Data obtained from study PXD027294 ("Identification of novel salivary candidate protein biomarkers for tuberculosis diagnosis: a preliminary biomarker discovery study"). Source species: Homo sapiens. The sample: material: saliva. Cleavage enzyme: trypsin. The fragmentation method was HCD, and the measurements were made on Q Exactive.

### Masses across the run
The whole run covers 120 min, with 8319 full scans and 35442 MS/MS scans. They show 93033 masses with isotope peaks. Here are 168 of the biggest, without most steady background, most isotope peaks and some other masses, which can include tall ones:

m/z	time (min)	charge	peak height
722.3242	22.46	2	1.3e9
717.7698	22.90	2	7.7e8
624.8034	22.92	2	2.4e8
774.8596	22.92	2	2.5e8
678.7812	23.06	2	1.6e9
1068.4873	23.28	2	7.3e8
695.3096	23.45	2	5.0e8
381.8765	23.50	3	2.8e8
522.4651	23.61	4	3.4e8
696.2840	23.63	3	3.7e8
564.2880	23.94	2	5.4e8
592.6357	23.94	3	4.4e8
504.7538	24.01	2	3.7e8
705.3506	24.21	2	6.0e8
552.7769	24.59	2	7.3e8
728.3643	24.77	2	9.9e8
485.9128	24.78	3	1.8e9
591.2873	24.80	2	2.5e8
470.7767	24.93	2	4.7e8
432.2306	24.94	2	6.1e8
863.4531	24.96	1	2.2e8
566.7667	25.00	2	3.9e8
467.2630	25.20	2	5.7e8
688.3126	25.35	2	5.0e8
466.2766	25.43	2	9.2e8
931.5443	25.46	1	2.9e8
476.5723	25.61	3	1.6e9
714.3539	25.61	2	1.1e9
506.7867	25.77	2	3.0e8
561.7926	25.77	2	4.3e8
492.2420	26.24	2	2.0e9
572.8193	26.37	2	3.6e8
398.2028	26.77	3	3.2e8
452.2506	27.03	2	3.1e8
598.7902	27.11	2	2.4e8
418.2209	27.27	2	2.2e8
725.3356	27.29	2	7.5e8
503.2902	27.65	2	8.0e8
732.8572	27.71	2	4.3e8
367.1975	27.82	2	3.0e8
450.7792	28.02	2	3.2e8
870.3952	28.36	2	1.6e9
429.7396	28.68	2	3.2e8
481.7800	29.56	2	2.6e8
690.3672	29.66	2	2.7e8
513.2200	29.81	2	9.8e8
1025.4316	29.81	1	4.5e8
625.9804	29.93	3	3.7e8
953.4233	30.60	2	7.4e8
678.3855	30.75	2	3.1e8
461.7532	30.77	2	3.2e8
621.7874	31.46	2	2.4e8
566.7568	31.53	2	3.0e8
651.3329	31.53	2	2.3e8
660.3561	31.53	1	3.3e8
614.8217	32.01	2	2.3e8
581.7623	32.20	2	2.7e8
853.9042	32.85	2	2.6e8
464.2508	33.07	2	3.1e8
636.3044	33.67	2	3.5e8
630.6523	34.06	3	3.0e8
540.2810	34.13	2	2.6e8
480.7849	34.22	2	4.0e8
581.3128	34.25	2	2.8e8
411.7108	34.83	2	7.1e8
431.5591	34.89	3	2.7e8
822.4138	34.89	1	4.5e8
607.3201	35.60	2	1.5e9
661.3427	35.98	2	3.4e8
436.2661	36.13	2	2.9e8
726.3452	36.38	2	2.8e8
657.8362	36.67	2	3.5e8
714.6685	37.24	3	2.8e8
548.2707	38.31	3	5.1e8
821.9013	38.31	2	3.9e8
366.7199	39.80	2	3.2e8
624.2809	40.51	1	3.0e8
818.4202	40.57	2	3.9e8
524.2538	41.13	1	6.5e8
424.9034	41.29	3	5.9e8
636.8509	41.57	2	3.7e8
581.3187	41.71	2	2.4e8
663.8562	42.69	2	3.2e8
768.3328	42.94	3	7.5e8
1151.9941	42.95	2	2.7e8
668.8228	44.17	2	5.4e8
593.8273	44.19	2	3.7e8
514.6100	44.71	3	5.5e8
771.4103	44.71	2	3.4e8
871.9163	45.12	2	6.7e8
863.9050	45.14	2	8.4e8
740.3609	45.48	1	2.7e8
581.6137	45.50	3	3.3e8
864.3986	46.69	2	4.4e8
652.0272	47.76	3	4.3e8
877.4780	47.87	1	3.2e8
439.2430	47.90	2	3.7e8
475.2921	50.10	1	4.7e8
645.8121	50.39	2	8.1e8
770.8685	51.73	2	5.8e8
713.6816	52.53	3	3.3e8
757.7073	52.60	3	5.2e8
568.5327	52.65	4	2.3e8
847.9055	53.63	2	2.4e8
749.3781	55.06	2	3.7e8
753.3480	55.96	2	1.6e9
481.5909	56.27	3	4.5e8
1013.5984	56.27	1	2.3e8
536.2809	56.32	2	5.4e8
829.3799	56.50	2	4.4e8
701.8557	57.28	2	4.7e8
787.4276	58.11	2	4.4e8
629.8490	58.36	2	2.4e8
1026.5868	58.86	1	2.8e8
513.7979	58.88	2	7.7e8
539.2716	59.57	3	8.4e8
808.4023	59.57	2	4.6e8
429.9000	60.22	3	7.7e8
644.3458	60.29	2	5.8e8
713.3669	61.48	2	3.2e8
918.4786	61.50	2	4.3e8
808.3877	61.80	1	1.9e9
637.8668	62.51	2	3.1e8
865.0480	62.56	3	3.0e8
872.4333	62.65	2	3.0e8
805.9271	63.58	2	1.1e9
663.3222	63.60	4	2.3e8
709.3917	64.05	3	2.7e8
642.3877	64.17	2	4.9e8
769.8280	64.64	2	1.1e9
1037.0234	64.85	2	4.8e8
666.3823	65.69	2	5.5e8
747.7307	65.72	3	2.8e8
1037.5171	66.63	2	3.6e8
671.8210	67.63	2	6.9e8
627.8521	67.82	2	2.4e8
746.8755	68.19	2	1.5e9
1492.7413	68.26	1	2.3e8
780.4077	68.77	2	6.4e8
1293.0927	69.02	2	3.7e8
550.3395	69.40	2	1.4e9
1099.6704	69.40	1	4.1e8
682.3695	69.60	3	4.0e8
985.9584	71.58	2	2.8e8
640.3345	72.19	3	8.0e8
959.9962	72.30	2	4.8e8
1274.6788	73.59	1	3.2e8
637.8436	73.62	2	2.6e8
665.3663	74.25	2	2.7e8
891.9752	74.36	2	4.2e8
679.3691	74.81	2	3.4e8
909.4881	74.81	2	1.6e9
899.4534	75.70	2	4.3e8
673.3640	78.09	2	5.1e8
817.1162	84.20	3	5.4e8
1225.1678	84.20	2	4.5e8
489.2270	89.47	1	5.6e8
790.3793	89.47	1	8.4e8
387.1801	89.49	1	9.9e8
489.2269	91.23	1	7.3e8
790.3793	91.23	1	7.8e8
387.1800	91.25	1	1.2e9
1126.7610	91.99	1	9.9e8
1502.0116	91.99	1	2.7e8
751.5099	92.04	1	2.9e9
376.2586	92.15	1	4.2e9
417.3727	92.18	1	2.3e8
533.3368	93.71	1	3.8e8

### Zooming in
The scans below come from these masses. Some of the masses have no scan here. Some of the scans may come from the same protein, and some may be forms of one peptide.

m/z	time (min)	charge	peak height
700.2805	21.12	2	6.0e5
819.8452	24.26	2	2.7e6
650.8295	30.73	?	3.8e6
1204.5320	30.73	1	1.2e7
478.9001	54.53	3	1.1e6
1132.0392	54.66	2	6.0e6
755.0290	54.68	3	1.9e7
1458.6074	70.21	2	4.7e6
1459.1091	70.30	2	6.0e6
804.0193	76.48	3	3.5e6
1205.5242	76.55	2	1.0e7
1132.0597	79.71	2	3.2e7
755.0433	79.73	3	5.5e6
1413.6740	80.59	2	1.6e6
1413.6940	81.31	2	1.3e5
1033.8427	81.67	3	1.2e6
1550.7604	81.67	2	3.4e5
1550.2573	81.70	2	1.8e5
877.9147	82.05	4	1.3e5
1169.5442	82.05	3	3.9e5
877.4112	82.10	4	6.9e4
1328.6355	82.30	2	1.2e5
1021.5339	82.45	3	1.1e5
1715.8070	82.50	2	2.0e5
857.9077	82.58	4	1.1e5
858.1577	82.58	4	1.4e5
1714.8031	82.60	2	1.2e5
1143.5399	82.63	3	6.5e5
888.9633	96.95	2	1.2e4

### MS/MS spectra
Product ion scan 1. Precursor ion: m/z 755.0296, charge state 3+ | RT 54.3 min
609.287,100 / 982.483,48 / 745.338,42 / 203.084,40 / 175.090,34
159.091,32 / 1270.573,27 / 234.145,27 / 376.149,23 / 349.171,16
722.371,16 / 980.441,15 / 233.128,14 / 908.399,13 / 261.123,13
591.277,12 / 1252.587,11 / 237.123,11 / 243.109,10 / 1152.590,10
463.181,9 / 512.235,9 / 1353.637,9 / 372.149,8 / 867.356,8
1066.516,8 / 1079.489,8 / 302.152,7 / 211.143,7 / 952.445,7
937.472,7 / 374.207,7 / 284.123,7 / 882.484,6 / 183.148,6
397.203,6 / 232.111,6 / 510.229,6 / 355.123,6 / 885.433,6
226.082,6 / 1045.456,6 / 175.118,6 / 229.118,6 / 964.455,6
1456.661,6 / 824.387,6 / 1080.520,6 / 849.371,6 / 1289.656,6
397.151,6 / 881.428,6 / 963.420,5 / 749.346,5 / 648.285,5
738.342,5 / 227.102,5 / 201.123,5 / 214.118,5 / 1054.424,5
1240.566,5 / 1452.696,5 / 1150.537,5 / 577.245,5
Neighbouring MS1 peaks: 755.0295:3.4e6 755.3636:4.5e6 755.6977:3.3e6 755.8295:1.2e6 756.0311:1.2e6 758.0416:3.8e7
Top candidate: MAVNQEVSDHGLPYLPYDSK (prob. 99%)
Assigned peaks: y3(2+) 175.09, int LP-CO 183.15, int EV-CO 201.12, b2 203.08, int LP 211.14, int VN 214.12, int EV 229.12, int PY-CO 233.13, y2 234.15, int NQ 243.11, int PY 261.12, b3 302.15, y3 349.17, int NQE 372.15, int LPY 374.21, int PYD 376.15, int PYDS 463.18, y4 512.24, y5-H2O 591.28, y5 609.29, y6 722.37, prec-NH3(3+) 749.35, y7 885.43, y8 982.48, y19(2+) 1066.52, y10 1152.59, y11 1289.66

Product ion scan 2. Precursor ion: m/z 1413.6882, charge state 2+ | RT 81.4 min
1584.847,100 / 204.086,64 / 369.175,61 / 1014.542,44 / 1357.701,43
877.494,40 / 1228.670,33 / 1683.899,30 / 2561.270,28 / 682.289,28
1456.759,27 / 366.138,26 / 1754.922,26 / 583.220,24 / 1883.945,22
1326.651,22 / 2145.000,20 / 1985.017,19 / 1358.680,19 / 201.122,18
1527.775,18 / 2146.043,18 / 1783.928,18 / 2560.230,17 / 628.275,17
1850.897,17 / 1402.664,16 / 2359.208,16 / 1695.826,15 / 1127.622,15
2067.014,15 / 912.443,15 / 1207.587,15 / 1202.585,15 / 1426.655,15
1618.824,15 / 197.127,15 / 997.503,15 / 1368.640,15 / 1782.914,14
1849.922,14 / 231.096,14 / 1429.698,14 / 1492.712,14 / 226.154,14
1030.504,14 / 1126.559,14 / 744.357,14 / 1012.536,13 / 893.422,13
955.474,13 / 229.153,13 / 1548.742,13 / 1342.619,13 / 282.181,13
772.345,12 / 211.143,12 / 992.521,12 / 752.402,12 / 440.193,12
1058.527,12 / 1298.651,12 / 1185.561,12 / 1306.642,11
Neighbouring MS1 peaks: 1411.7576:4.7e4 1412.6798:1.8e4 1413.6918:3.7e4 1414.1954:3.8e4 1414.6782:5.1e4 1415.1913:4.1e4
Top candidate: C[Pyro-carbamidomethyl]APGVDVC[Carbamidomethyl]TEAVGAVETIHGQFSLAVR (prob. 70%)
Assigned peaks: int PGVD 369.18, b6 583.22, int PGVDVC[Carbamidomethyl] 628.28, b7 682.29, y8 877.49, y9-NH3 997.50, y9 1014.54, y10 1127.62, y11 1228.67, y25(2+) 1306.64, b26(2+) 1326.65, y12 1357.70, y13 1456.76, y15 1584.85, y16 1683.90, y17 1754.92, y19 1985.02, y22 2359.21

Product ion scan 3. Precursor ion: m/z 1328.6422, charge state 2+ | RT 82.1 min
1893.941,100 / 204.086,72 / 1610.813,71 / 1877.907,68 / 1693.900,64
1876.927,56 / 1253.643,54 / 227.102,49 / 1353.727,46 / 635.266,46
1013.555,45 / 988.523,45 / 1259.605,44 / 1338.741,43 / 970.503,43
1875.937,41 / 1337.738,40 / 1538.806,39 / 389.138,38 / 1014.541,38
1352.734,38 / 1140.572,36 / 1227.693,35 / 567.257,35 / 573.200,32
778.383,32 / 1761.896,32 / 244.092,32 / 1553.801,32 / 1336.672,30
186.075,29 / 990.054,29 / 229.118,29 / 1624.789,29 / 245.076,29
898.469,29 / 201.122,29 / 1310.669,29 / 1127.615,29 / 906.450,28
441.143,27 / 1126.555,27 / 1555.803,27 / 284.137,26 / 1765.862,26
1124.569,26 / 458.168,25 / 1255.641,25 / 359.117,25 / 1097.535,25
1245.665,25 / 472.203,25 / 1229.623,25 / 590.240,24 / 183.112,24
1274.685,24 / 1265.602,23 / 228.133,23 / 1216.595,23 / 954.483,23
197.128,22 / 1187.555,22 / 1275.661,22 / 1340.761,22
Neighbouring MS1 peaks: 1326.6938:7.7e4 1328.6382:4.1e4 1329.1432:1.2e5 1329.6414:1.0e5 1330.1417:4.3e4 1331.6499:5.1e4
Top candidate: LDENYQPWGPEPELPLHTLFFN (prob. 90%)
Assigned peaks: a2 201.12, b2 229.12, int DEN 359.12, b4 472.20, int PWGPE 567.26, b5 635.27, y6 778.38, y8-H2O 970.50, y8 988.52, y11-NH3 1310.67, y13 1553.80, y14 1610.81, y16-H2O 1875.94, y16-NH3 1876.93, y16 1893.94

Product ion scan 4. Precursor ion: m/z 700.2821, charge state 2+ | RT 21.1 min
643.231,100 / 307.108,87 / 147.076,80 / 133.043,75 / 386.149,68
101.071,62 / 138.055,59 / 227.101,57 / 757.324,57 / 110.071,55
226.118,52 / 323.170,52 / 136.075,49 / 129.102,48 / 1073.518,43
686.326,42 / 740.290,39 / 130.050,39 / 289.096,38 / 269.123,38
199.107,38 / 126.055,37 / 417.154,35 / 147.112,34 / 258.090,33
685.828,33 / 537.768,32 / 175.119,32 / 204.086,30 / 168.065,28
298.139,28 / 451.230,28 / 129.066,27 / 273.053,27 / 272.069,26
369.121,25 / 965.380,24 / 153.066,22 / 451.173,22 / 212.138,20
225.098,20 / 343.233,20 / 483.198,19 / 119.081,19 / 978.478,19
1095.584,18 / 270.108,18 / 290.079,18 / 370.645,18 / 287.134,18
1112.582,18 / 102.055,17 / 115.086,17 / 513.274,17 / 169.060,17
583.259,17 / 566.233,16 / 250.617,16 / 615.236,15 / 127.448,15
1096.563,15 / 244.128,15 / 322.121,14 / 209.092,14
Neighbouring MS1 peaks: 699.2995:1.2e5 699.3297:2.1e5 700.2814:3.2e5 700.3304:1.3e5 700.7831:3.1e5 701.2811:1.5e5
Top candidate: C[Carbamidomethyl]PQPC[Carbamidomethyl]PPQQC[Carbamidomethyl]Q (prob. 99%)
Assigned peaks: imm Q 101.07, y1-H2O 129.07, y1-NH3 130.05, a1 133.04, y1 147.08, b2 258.09, y2-H2O 289.10, y2-NH3 290.08, y2 307.11, int PQP 323.17, b3-NH3 369.12, b3 386.15, y3-H2O 417.15, int PPQQ 451.23, b4 483.20, a5 615.24, b5 643.23, b6 740.29, y6 757.32, b8 965.38

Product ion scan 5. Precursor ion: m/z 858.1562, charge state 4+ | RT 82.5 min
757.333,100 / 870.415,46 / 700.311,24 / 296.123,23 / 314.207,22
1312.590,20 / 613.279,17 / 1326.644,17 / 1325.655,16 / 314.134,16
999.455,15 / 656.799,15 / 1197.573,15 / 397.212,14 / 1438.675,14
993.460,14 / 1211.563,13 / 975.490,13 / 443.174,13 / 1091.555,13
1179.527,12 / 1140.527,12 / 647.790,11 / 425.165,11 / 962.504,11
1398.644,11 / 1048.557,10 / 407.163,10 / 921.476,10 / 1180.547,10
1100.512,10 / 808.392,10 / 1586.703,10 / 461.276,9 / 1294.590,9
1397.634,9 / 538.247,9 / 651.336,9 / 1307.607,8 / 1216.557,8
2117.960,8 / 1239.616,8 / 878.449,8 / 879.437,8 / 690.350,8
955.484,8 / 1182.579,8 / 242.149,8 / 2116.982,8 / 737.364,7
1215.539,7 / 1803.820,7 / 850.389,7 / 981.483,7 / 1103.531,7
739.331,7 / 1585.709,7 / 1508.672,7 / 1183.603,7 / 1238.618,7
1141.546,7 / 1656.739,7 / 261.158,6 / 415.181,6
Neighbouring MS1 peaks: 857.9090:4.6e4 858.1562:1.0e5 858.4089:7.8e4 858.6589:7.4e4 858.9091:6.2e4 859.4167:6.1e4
Top candidate: SLLFMQWGQIVDHDLDFAPDTELGSSEYSK with an M+1 precursor (prob. 85%)
Assigned peaks: int QI 242.15, int LF 261.16, int PDT-H2O 296.12, int PDT 314.13, b3 314.21, y3 397.21, int PDTE 443.17, b4 461.28, y5 613.28, y12-H2O(2+) 647.79, y12(2+) 656.80, y6 700.31, y7-H2O 739.33, y7 757.33, y8 870.42, y9 999.46, b9 1091.56, y10 1100.51, y11 1215.54, y12-H2O 1294.59, y12 1312.59, b18 2116.98

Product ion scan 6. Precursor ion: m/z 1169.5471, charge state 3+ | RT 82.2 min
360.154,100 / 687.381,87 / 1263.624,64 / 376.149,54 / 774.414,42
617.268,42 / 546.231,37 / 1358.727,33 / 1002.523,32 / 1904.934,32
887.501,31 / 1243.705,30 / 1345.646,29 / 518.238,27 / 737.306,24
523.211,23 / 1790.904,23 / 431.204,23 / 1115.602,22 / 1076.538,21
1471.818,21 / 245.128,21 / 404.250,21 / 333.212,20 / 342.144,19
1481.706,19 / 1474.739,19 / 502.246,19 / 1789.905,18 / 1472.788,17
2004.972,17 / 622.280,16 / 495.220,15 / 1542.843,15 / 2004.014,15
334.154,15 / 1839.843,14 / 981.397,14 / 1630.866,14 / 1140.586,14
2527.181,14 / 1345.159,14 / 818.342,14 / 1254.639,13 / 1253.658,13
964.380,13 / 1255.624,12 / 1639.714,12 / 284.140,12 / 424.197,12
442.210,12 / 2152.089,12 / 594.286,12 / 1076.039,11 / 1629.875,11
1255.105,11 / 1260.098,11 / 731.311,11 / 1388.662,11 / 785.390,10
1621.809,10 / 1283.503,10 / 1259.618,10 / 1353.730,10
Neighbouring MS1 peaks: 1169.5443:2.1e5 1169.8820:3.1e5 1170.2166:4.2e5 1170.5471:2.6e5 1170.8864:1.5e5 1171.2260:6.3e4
Top candidate: DPFWANSYPYDFVDC[Carbamidomethyl]SAIDKLDLSPWASVK (prob. 99%)
Assigned peaks: int PF 245.13, int PW 284.14, y3 333.21, int FW 334.15, b3-H2O 342.14, b3 360.15, int PYD 376.15, y4 404.25, int PFW 431.20, int SPWA 442.21, int PFWA 502.25, a4 518.24, b4 546.23, b5 617.27, y6 687.38, b6 731.31, int PYDFVD 737.31, y7 774.41, b7 818.34, y8 887.50, b8-NH3 964.38, b8 981.40, y9 1002.52, y19(2+) 1076.04, y19(2+) M+1 1076.54, y10 1115.60, y11 1243.71, y22-NH3(2+) 1255.11, y22(2+) 1263.62, y23(2+) 1345.16, y12 1358.73, y24(2+) 1388.66, y13 1471.82, y14 1542.84, y15 1629.88, y15 M+1 1630.87, y16 1789.91, y16 M+1 1790.90, y17 1904.93, y18 2004.01

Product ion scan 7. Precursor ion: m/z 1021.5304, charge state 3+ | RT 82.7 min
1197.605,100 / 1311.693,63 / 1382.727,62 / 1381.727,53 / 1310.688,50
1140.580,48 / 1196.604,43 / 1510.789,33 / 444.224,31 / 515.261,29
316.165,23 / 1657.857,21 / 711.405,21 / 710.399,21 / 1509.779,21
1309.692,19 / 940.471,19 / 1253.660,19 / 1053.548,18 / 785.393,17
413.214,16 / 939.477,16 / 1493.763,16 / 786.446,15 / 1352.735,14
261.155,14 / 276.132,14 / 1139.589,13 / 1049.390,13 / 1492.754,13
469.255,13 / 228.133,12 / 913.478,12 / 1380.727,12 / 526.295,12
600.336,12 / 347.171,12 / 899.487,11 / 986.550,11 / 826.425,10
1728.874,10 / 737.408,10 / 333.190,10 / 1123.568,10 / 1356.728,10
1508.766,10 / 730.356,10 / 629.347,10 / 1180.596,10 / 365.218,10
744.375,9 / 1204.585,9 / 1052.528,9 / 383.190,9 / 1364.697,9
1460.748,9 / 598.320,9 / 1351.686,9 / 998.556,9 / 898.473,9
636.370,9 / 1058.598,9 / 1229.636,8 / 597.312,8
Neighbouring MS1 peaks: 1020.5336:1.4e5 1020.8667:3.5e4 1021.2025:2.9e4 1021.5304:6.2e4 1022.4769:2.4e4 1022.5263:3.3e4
Top candidate: not identified

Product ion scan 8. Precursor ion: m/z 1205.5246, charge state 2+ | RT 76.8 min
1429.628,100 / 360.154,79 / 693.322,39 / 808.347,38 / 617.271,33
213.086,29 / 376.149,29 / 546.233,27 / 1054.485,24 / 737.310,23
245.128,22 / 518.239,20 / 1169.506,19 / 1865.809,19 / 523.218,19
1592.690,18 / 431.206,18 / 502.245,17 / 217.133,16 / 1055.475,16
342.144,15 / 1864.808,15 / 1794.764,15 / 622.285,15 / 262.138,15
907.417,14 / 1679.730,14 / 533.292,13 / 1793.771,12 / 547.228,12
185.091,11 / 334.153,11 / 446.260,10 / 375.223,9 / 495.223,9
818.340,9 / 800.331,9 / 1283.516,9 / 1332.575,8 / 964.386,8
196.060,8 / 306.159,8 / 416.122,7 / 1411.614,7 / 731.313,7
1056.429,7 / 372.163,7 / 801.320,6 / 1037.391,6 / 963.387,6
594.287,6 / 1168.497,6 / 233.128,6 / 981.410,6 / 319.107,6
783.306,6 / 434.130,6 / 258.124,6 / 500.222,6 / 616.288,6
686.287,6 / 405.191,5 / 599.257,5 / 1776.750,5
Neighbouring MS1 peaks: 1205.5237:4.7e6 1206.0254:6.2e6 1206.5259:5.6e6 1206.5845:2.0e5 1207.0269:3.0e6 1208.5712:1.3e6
Against scan 6, the neutral mass is about 1096.58 Da lighter. Recurring here: that scan's b3, b4, b5, b6, b7 and b8. Shifted by that mass: that scan's y12 to 262.14 (y2 here), y13 to 375.22 (y3 here), y14 to 446.26 (y4 here), y15 to 533.29 (y5 here), y16 to 693.32 (y6 here).
Top candidate: DPFWANSYPYDFVDC[Carbamidomethyl]SAIDK (prob. 99%)
Assigned peaks: a2 185.09, b2 213.09, int PF-CO 217.13, int PF 245.13, int WA 258.12, y2 262.14, int FW-CO 306.16, int C[Carbamidomethyl]SA 319.11, int FW 334.15, b3-H2O 342.14, b3 360.15, int WAN 372.16, y3 375.22, int PYD 376.15, int FWA 405.19, int PFW 431.21, int DC[Carbamidomethyl]SA 434.13, y4 446.26, int PFWA 502.25, a4 518.24, int PYDF 523.22, y5 533.29, b4 546.23, b5-H2O 599.26, int PFWAN 616.29, b5 617.27, int PYDFV 622.29, y6 693.32, b6 731.31, int PYDFVD 737.31, b7-H2O 800.33, b7-NH3 801.32, y7 808.35, b7 818.34, y8 907.42, b8-NH3 964.39, b8 981.41, y9 1054.49, y10 1169.51, y11 1332.58, y12-H2O 1411.61, y12 1429.63, y13 1592.69, y14 1679.73, y15-NH3 1776.75, y15 1793.77, y15 M+1 1794.76, y16 1864.81, y16 M+1 1865.81

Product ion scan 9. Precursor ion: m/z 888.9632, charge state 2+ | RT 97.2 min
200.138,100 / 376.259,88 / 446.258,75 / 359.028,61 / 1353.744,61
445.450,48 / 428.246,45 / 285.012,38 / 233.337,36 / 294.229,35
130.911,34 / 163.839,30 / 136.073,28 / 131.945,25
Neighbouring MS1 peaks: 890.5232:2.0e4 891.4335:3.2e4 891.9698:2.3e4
Top candidate: AKLDSAQ[Deamidated]LEGDLSLADK with an M+2 precursor (prob. 25%) or AKLDSAQLEGDLSLADK with an M+3 precursor (prob. 20%)
The 1 Da shift has two readings: isotope or deamidation.
Assigned peaks (top candidate): b2 200.14, b4 428.25, y4 446.26

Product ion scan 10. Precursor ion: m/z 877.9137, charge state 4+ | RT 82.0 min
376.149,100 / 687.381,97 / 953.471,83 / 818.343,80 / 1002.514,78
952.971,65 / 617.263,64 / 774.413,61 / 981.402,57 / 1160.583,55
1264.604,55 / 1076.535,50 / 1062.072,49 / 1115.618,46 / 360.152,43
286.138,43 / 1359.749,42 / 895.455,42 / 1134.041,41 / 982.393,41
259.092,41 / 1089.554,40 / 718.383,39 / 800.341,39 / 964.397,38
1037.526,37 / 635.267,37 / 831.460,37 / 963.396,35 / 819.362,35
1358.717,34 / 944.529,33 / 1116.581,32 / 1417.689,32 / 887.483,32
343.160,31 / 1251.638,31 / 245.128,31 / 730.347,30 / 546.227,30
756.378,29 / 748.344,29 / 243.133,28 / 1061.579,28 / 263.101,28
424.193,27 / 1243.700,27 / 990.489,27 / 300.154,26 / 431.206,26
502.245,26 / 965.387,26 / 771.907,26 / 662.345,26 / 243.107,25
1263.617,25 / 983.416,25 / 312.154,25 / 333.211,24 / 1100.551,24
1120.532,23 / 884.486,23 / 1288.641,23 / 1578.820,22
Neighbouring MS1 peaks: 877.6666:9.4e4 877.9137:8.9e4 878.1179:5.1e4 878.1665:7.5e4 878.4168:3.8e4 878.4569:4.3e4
Top candidate: DPFWANSYPYDFVDC[Carbamidomethyl]SAIDKLDLSPWASVK with an M+2 precursor (prob. 99%)
Assigned peaks: int AID 300.15, y3 333.21, b3 360.15, int PYD 376.15, int PFW 431.21, int PFWA 502.25, b4 546.23, b5 617.26, y6 687.38, y7 774.41, b7-H2O 800.34, b7 818.34, y8 887.48, y16(2+) 895.46, y17(2+) 952.97, y17(2+) M+1 953.47, b8-H2O 963.40, b8-NH3 964.40, b8 981.40, y9 1002.51, y10 1115.62, y11 1243.70, y22(2+) 1263.62, y12 1358.72

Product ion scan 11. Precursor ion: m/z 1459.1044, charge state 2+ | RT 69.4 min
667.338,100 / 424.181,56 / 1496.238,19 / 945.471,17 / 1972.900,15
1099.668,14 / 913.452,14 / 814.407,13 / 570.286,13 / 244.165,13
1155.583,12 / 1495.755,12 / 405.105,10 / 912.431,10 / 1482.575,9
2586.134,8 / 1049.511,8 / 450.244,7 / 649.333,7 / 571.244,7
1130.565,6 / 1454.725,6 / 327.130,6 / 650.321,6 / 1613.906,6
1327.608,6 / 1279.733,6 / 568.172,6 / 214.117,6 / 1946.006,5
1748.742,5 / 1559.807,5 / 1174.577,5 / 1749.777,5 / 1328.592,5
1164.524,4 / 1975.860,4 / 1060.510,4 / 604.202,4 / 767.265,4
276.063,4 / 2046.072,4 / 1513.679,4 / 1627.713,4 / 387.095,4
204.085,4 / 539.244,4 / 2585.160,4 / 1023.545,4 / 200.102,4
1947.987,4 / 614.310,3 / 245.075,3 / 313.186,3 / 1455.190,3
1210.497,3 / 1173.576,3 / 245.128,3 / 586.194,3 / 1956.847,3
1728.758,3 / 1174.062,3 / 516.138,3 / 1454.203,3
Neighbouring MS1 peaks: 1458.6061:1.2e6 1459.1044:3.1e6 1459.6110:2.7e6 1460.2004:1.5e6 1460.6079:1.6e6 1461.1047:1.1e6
Top candidate: AQC[Carbamidomethyl]DEYC[Carbamidomethyl]IQGDN[Deamidated]C[Carbamidomethyl]FPIMFPPNDPK (prob. 75%) or AQC[Carbamidomethyl]DEYC[Carbamidomethyl]IQGDNC[Carbamidomethyl]FPIMFPPNDPK with an M+1 precursor (prob. 5%)
The 1 Da shift has two readings: isotope or deamidation.
Assigned peaks (top candidate): b2 200.10, y2 244.17, int PND 327.13, int C[Carbamidomethyl]DE-H2O 387.10, int C[Carbamidomethyl]DE 405.11, int PPND 424.18, int C[Carbamidomethyl]DEY 568.17, y5 570.29, b5-H2O 586.19, b5 604.20, y6-H2O 649.33, y6 667.34, b6 767.27, y7 814.41, y10 1155.58, y17-H2O 1972.90

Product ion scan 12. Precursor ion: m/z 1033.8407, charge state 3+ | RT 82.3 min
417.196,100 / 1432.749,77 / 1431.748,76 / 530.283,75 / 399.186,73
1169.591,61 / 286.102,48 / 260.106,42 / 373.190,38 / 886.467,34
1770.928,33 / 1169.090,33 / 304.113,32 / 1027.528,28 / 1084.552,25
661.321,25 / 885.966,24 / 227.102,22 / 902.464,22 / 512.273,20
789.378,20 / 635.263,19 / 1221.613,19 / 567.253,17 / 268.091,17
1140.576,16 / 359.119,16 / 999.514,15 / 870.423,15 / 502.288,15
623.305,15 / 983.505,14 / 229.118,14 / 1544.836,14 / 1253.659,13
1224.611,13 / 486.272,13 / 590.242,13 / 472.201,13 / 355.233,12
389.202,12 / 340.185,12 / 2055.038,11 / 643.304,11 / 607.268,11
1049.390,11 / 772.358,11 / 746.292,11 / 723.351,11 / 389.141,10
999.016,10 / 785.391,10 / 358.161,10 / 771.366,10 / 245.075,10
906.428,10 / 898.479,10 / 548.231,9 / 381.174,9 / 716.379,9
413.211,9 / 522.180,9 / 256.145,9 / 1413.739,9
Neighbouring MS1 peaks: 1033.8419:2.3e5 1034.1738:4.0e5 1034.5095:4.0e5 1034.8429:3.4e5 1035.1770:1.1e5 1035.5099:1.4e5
Compared with scan 3, this peptide measures about 443.23 Da heavier. Shared peaks include scan 3's b2, b4 and b5. Shifted by that mass: that scan's y6 to 1221.61 (y9 here), y8 to 1431.75 (y11 here).
Top candidate: LDENYQPWGPEPELPLHTLFFNTWR (prob. 99%)
Assigned peaks: b2 229.12, int PEL 340.19, b3 358.16, int DEN 359.12, int GPEP 381.17, b4 472.20, int DENY 522.18, int PWGPE 567.25, a5 607.27, b5 635.26, y11(2+) 716.38, y5 723.35, b6-NH3 746.29, y6 870.42, y14(2+) 885.97, y14(2+) M+1 886.47, y7 983.51, y16(2+) 999.02, y16(2+) M+1 999.51, y17(2+) 1027.53, y8 1084.55, y19(2+) 1169.09, y19(2+) M+1 1169.59, y9 1221.61, y20-NH3(2+) 1224.61, y11-H2O 1413.74, y11 1431.75, y11 M+1 1432.75, y12 1544.84, y14 1770.93

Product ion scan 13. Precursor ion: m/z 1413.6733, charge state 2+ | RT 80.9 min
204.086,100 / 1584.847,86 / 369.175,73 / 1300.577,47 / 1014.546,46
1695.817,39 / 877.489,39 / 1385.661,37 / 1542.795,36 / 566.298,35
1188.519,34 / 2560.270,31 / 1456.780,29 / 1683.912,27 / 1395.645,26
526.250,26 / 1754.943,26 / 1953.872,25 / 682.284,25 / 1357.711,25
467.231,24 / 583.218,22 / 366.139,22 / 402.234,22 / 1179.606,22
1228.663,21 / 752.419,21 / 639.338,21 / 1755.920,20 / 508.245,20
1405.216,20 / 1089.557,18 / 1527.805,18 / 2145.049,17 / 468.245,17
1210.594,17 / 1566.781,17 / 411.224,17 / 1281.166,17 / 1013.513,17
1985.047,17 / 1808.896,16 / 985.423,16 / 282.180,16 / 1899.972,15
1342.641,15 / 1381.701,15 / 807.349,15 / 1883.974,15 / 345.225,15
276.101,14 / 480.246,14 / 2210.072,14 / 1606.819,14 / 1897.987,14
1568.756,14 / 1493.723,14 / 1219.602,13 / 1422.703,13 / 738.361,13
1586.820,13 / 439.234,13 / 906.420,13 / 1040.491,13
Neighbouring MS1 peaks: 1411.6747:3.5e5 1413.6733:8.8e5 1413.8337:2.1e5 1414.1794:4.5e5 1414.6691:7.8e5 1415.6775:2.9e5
Top candidate: C[Pyro-carbamidomethyl]APGVDVC[Carbamidomethyl]TEAVGAVETIHGQFSLAVR (prob. 70%)
Assigned peaks: y3 345.23, int PGVD 369.18, int PGVDV 468.25, b6 583.22, b7 682.28, y8 877.49, y9 1014.55, y11 1228.66, y12 1357.71, y13 1456.78, y14 1527.81, y15 1584.85, y16 1683.91, y17 1754.94, y18 1883.97, y19 1985.05, y20 2145.05

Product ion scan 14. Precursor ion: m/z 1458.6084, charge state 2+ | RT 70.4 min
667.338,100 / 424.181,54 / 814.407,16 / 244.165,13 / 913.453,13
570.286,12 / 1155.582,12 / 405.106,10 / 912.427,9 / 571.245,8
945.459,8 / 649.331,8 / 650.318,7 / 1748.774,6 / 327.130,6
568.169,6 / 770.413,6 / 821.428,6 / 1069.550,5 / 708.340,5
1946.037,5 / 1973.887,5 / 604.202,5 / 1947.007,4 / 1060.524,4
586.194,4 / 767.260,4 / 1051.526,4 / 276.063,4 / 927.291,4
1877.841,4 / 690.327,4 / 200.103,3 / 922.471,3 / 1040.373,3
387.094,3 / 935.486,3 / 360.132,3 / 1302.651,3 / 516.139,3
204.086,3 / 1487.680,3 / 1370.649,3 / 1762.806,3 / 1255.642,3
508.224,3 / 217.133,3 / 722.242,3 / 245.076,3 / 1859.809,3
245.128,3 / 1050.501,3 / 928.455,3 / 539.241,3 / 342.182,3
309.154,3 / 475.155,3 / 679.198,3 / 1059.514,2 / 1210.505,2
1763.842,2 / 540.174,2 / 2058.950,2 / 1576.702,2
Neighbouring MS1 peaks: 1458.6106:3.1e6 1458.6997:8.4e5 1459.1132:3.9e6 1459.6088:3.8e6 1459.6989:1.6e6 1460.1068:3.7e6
Top candidate: AQC[Carbamidomethyl]DEYC[Carbamidomethyl]IQGDNC[Carbamidomethyl]FPIMFPPNDPK (prob. 99%)
Assigned peaks: b2 200.10, int FP-CO 217.13, y2 244.17, int DE 245.08, int FP 245.13, int C[Carbamidomethyl]D 276.06, int PPN 309.15, int PND 327.13, int PIM 342.18, b3 360.13, int C[Carbamidomethyl]DE-H2O 387.09, int C[Carbamidomethyl]DE 405.11, int PPND 424.18, b4 475.16, int C[Carbamidomethyl]DEY 568.17, y5 570.29, b5-H2O 586.19, b5 604.20, y6-H2O 649.33, y6-NH3 650.32, y6 667.34, b6 767.26, y7 814.41, b7 927.29, b8 1040.37, y10 1155.58, y11 1302.65, y15 1748.77, y16-NH3 1859.81

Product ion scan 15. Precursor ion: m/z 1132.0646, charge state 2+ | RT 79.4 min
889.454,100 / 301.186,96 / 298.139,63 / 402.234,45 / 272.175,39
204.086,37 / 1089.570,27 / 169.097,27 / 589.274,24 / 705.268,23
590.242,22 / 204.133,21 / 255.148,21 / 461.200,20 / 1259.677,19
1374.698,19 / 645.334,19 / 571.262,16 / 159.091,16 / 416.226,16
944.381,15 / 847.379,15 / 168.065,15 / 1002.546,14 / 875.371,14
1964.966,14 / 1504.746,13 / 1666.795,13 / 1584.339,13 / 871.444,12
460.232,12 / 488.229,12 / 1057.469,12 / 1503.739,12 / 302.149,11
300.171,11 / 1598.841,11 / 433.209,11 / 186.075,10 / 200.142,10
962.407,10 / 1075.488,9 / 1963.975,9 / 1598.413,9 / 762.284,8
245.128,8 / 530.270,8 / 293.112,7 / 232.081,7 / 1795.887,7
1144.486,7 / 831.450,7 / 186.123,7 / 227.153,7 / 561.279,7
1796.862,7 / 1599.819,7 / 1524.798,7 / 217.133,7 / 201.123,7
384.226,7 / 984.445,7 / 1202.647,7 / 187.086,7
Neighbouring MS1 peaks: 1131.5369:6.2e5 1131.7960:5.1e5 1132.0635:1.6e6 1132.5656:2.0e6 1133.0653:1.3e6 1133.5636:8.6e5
Top candidate: WLPAEYEDGLSLPFGWTPGK (prob. 90%)
Assigned peaks: imm W 159.09, int PA 169.10, y2-H2O 186.12, int LS 201.12, y2 204.13, int PF-CO 217.13, int PF 245.13, a2 272.18, int EY 293.11, int PAE 298.14, b2 300.17, y3 301.19, int PFG 302.15, y4-H2O 384.23, y4 402.23, int PAEY 461.20, int PFGW 488.23, int PFGWT 589.27, int PAEYE 590.24, y6 645.33, int PAEYED 705.27, y8-H2O 871.44, y8 889.45, y9 1002.55, y10 1089.57, y11 1202.65, y12 1259.68, y13 1374.70, y14 1503.74, y14 M+1 1504.75, y15 1666.80

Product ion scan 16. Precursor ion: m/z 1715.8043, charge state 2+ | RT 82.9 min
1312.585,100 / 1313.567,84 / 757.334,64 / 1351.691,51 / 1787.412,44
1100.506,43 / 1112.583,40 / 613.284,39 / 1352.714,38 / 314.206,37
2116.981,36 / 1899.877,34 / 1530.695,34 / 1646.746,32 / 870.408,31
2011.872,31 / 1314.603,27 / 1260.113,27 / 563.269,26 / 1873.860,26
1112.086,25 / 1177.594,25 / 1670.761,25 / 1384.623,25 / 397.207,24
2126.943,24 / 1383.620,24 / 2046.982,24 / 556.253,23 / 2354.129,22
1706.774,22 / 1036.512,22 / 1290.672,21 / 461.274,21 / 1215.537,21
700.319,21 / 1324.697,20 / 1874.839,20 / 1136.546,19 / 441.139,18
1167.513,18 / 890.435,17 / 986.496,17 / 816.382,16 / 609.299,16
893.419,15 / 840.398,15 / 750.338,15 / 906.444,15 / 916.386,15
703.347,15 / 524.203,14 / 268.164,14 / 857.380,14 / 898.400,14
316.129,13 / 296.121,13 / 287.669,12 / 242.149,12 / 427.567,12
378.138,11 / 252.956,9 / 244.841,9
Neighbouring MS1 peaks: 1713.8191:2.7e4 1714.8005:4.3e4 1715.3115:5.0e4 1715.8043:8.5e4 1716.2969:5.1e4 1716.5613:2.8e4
Top candidate: SLLFMQWGQIVDHDLDFAPDTELGSSEYSK with an M+2 precursor (prob. 65%) or SLLFMQWGQ[Deamidated]IVDHDLDFAPDTELGSSEYSK with an M+1 precursor (prob. 20%)
The 1 Da shift has two readings: isotope or deamidation.
Assigned peaks (top candidate): b3 314.21, y3 397.21, b4 461.27, y5 613.28, y6 700.32, b6-NH3 703.35, y7 757.33, y8 870.41, b7 906.44, y10 1100.51, y11 1215.54, y12 1312.59, y13 1383.62, y13 M+1 1384.62, y14 1530.70, y17 1873.86, b18 2116.98

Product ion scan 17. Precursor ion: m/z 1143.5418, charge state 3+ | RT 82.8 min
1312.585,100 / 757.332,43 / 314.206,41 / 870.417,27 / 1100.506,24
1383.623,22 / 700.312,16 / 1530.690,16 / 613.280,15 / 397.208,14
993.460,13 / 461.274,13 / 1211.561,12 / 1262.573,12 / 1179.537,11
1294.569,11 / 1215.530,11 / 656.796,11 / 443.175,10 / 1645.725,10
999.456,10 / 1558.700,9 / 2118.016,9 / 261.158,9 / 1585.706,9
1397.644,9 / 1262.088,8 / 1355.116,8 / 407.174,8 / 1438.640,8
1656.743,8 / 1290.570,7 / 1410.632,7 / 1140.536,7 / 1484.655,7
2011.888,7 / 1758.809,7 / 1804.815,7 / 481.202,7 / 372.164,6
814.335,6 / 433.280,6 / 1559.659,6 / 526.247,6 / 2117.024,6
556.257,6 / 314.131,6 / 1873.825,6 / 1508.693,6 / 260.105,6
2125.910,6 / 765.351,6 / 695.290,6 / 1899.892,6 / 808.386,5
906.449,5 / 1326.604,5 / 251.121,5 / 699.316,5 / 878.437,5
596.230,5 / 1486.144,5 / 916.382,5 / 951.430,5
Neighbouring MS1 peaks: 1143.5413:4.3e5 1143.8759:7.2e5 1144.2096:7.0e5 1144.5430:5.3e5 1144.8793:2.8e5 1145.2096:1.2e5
Top candidate: SLLFMQWGQIVDHDLDFAPDTELGSSEYSK (prob. 99%)
Assigned peaks: int MQ 260.11, int LF 261.16, int PDT 314.13, b3 314.21, int QWG 372.16, y3 397.21, int FMQ 407.17, a4 433.28, int PDTE 443.18, b4 461.27, int DHDL 481.20, y4 526.25, int PDTEL 556.26, y5 613.28, y12(2+) 656.80, y6 700.31, y7 757.33, y8 870.42, b7 906.45, y9 999.46, y10 1100.51, y11 1215.53, y12-H2O 1294.57, y12 1312.59, y24(2+) 1355.12, y13 1383.62, y25-NH3(2+) 1410.63, y26(2+) 1484.66, y14 1530.69, y15 1645.73, y16 1758.81, y17 1873.83, b18 2117.02, b18 M+1 2118.02, y19 2125.91

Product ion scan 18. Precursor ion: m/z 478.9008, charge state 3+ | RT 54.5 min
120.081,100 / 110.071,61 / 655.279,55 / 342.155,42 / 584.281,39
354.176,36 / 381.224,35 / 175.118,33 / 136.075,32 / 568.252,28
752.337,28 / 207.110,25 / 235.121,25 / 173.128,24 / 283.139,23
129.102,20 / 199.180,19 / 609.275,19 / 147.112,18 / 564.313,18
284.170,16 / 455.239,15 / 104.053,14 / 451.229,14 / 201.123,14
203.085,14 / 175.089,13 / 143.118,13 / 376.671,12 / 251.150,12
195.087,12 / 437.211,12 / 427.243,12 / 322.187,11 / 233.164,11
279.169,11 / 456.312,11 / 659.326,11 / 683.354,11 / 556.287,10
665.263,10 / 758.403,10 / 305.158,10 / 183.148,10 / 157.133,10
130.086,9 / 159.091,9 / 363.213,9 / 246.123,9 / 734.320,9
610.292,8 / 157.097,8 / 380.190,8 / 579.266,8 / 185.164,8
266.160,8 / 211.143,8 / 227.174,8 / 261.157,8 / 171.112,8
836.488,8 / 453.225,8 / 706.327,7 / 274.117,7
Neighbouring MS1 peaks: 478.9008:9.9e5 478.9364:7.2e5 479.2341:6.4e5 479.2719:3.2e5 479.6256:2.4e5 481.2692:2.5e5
Top candidate: FGHLEVPSS[Formyl]MFR (prob. 85%)
Assigned peaks: imm M 104.05, imm H 110.07, imm F 120.08, y1 175.12, int GH 195.09, int HL 251.15, y2-NH3 305.16, y2 322.19, b3 342.16, y6(2+) 376.67, int HLE 380.19, a4 427.24, int GHLE 437.21, y3 453.23, b4 455.24, a5 556.29, y4 568.25, b5 584.28, y5 655.28, b6 683.35, y6-H2O 734.32, y6 752.34

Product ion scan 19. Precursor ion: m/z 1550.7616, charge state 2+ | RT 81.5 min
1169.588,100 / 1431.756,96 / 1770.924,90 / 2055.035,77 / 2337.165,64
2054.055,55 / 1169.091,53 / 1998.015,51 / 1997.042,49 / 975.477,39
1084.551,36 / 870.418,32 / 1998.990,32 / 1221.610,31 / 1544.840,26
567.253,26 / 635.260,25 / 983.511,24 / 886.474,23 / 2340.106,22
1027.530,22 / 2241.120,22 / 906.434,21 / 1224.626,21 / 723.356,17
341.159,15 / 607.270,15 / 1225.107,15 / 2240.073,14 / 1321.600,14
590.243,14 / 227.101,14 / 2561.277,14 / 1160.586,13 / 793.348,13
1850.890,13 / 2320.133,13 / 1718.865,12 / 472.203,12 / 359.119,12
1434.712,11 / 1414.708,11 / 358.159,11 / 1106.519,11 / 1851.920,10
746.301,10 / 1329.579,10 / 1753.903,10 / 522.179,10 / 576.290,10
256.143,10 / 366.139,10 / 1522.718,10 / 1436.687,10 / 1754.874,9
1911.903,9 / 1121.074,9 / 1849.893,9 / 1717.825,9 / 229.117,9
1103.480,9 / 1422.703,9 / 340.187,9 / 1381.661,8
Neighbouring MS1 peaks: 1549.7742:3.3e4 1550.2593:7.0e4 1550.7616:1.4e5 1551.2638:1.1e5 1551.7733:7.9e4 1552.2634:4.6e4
Top candidate: LDENYQPWGPEPELPLHTLFFNTWR with an M+1 precursor (prob. 99%)
Assigned peaks: int PE 227.10, b2 229.12, int PEL 340.19, int PWG 341.16, b3 358.16, int DEN 359.12, b4 472.20, int DENY 522.18, int PWGPE 567.25, y4 576.29, a5 607.27, b5 635.26, y5 723.36, b6-NH3 746.30, y6 870.42, y7 983.51, y17(2+) 1027.53, y8 1084.55, b9 1103.48, b19-H2O(2+) 1106.52, y19-NH3(2+) 1160.59, y19(2+) 1169.09, y19(2+) M+1 1169.59, y9 1221.61, y20-NH3(2+) 1224.63, b11 1329.58, y11-NH3 1414.71, y11 1431.76, y12 1544.84, y14-NH3 1753.90, y14 1770.92, y16 1997.04, y17 2054.06, y19-NH3 2320.13, y19 2337.17

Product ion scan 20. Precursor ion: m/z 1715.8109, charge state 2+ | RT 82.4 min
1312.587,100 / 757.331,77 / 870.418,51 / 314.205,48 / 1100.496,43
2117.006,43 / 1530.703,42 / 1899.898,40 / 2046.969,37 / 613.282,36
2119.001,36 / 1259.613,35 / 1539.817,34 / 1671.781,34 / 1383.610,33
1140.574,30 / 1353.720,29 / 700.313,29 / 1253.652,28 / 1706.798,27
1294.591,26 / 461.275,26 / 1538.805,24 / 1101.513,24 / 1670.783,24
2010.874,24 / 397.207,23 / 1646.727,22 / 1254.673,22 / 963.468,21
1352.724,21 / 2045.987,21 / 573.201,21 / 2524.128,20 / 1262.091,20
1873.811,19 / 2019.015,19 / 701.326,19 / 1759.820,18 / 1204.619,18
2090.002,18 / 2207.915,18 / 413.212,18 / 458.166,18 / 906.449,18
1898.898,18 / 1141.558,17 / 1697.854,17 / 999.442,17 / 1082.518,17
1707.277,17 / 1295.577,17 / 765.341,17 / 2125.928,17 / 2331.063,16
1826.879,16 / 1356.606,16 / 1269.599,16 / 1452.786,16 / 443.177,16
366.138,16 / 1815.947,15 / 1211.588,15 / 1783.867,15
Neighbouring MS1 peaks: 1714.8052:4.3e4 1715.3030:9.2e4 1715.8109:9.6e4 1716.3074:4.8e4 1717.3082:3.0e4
Top candidate: SLLFMQWGQIVDHDLDFAPDTELGSSEYSK with an M+2 precursor (prob. 99%)
Assigned peaks: b3 314.21, y3 397.21, int PDTE 443.18, b4 461.28, y5 613.28, y6 700.31, y7 757.33, y8 870.42, b7 906.45, b8 963.47, y10-H2O 1082.52, y10 1100.50, b10 1204.62, y23(2+) 1262.09, y12-H2O 1294.59, y12-NH3 1295.58, y12 1312.59, y13 1383.61, y14 1530.70, b14 1670.78, b14 M+1 1671.78, b15 1783.87, y17 1873.81, b16 1898.90, b16 M+1 1899.90, y18 2010.87, b17 2045.99, b18 2117.01, y19 2125.93

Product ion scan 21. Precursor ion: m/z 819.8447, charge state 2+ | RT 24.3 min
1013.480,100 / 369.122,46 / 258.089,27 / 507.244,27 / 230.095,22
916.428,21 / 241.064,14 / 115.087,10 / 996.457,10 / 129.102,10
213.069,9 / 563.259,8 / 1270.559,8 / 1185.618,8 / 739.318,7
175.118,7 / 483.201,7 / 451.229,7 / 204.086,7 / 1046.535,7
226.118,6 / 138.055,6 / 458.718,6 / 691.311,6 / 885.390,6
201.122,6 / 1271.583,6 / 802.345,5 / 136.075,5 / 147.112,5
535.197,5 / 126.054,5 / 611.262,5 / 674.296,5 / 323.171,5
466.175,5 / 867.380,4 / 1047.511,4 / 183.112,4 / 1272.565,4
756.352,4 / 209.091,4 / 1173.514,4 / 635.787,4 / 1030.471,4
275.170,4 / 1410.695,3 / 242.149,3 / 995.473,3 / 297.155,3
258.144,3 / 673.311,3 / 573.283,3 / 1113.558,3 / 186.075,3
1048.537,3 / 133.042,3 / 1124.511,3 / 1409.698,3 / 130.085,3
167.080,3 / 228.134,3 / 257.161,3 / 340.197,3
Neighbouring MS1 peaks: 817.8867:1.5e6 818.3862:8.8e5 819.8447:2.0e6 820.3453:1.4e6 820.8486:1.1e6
Top candidate: C[Pyro-carbamidomethyl]PQPC[Carbamidomethyl]PPQQC[Carbamidomethyl]QQK (prob. 75%)
Assigned peaks: y1-H2O 129.10, y1-NH3 130.09, imm C(cam) 133.04, y1 147.11, a2 213.07, int PQ 226.12, int PC[Carbamidomethyl]-CO 230.10, b2 241.06, y2-H2O 257.16, int PC[Carbamidomethyl] 258.09, y2-NH3 258.14, y2 275.17, int PQP 323.17, b3 369.12, int PPQQ 451.23, y7(2+) 458.72, b4 466.18, int PQPC[Carbamidomethyl] 483.20, y8(2+) 507.24, y4 563.26, int PPQQC[Carbamidomethyl] 611.26, y10(2+) 635.79, y5-NH3 674.30, y5 691.31, int PPQQC[Carbamidomethyl]Q 739.32, y6-NH3 802.35, y7 916.43, y8-NH3 996.46, y8 1013.48, y9 1173.51, y10 1270.56

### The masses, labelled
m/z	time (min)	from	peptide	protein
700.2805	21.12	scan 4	C[Carbamidomethyl]PQPC[Carbamidomethyl]PPQQC[Carbamidomethyl]Q	SPRR2A (or a close relative)
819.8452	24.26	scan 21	C[Pyro-carbamidomethyl]PQPC[Carbamidomethyl]PPQQC[Carbamidomethyl]QQK (uncertain)	SPRR2A (or a close relative), if the peptide is right
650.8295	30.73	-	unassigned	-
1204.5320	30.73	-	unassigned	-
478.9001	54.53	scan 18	FGHLEVPSS[Formyl]MFR	LPO
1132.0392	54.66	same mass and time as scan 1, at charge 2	MAVNQEVSDHGLPYLPYDSK	LPO
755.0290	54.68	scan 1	MAVNQEVSDHGLPYLPYDSK	LPO
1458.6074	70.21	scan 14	AQC[Carbamidomethyl]DEYC[Carbamidomethyl]IQGDNC[Carbamidomethyl]FPIMFPPNDPK	LPO
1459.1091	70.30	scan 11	AQC[Carbamidomethyl]DEYC[Carbamidomethyl]IQGDN[Deamidated]C[Carbamidomethyl]FPIMFPPNDPK (uncertain)	LPO, if the peptide is right
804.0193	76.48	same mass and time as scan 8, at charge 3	DPFWANSYPYDFVDC[Carbamidomethyl]SAIDK	LPO
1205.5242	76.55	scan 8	DPFWANSYPYDFVDC[Carbamidomethyl]SAIDK	LPO
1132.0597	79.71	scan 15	WLPAEYEDGLSLPFGWTPGK	LPO
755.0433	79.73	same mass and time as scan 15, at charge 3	WLPAEYEDGLSLPFGWTPGK	LPO
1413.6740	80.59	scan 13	C[Pyro-carbamidomethyl]APGVDVC[Carbamidomethyl]TEAVGAVETIHGQFSLAVR (uncertain)	LYPD3, if the peptide is right
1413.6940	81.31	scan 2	C[Pyro-carbamidomethyl]APGVDVC[Carbamidomethyl]TEAVGAVETIHGQFSLAVR (uncertain)	LYPD3, if the peptide is right
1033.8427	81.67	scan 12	LDENYQPWGPEPELPLHTLFFNTWR	LPO
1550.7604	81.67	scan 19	LDENYQPWGPEPELPLHTLFFNTWR with an M+1 precursor	LPO
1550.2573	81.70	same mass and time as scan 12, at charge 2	LDENYQPWGPEPELPLHTLFFNTWR	LPO
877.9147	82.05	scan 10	DPFWANSYPYDFVDC[Carbamidomethyl]SAIDKLDLSPWASVK with an M+2 precursor	LPO
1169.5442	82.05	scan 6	DPFWANSYPYDFVDC[Carbamidomethyl]SAIDKLDLSPWASVK	LPO
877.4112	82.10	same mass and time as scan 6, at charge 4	DPFWANSYPYDFVDC[Carbamidomethyl]SAIDKLDLSPWASVK	LPO
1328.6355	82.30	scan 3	LDENYQPWGPEPELPLHTLFFN	LPO
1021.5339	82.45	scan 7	unassigned	-
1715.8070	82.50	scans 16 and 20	SLLFMQWGQIVDHDLDFAPDTELGSSEYSK with an M+2 precursor	LPO
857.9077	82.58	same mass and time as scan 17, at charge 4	SLLFMQWGQIVDHDLDFAPDTELGSSEYSK	LPO
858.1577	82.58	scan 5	SLLFMQWGQIVDHDLDFAPDTELGSSEYSK with an M+1 precursor	LPO
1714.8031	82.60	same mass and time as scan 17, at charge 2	SLLFMQWGQIVDHDLDFAPDTELGSSEYSK	LPO
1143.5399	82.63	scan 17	SLLFMQWGQIVDHDLDFAPDTELGSSEYSK	LPO
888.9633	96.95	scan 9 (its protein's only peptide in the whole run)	AKLDSAQ[Deamidated]LEGDLSLADK with an M+2 precursor (only a guess)	AHNAK2, if the peptide is right (rests on one peptide)

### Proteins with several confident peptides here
- Scans 1, 3, 5, 6, 8, 10, 12, 14, 15, 16, 17, 18, 19 and 20: 9 peptides of Lactoperoxidase (LPO, P22079). These scans cover residues 163-182, 214-267, 330-349, 466-502 and 682-711 of its 712 residues. Scan 11 may belong here too.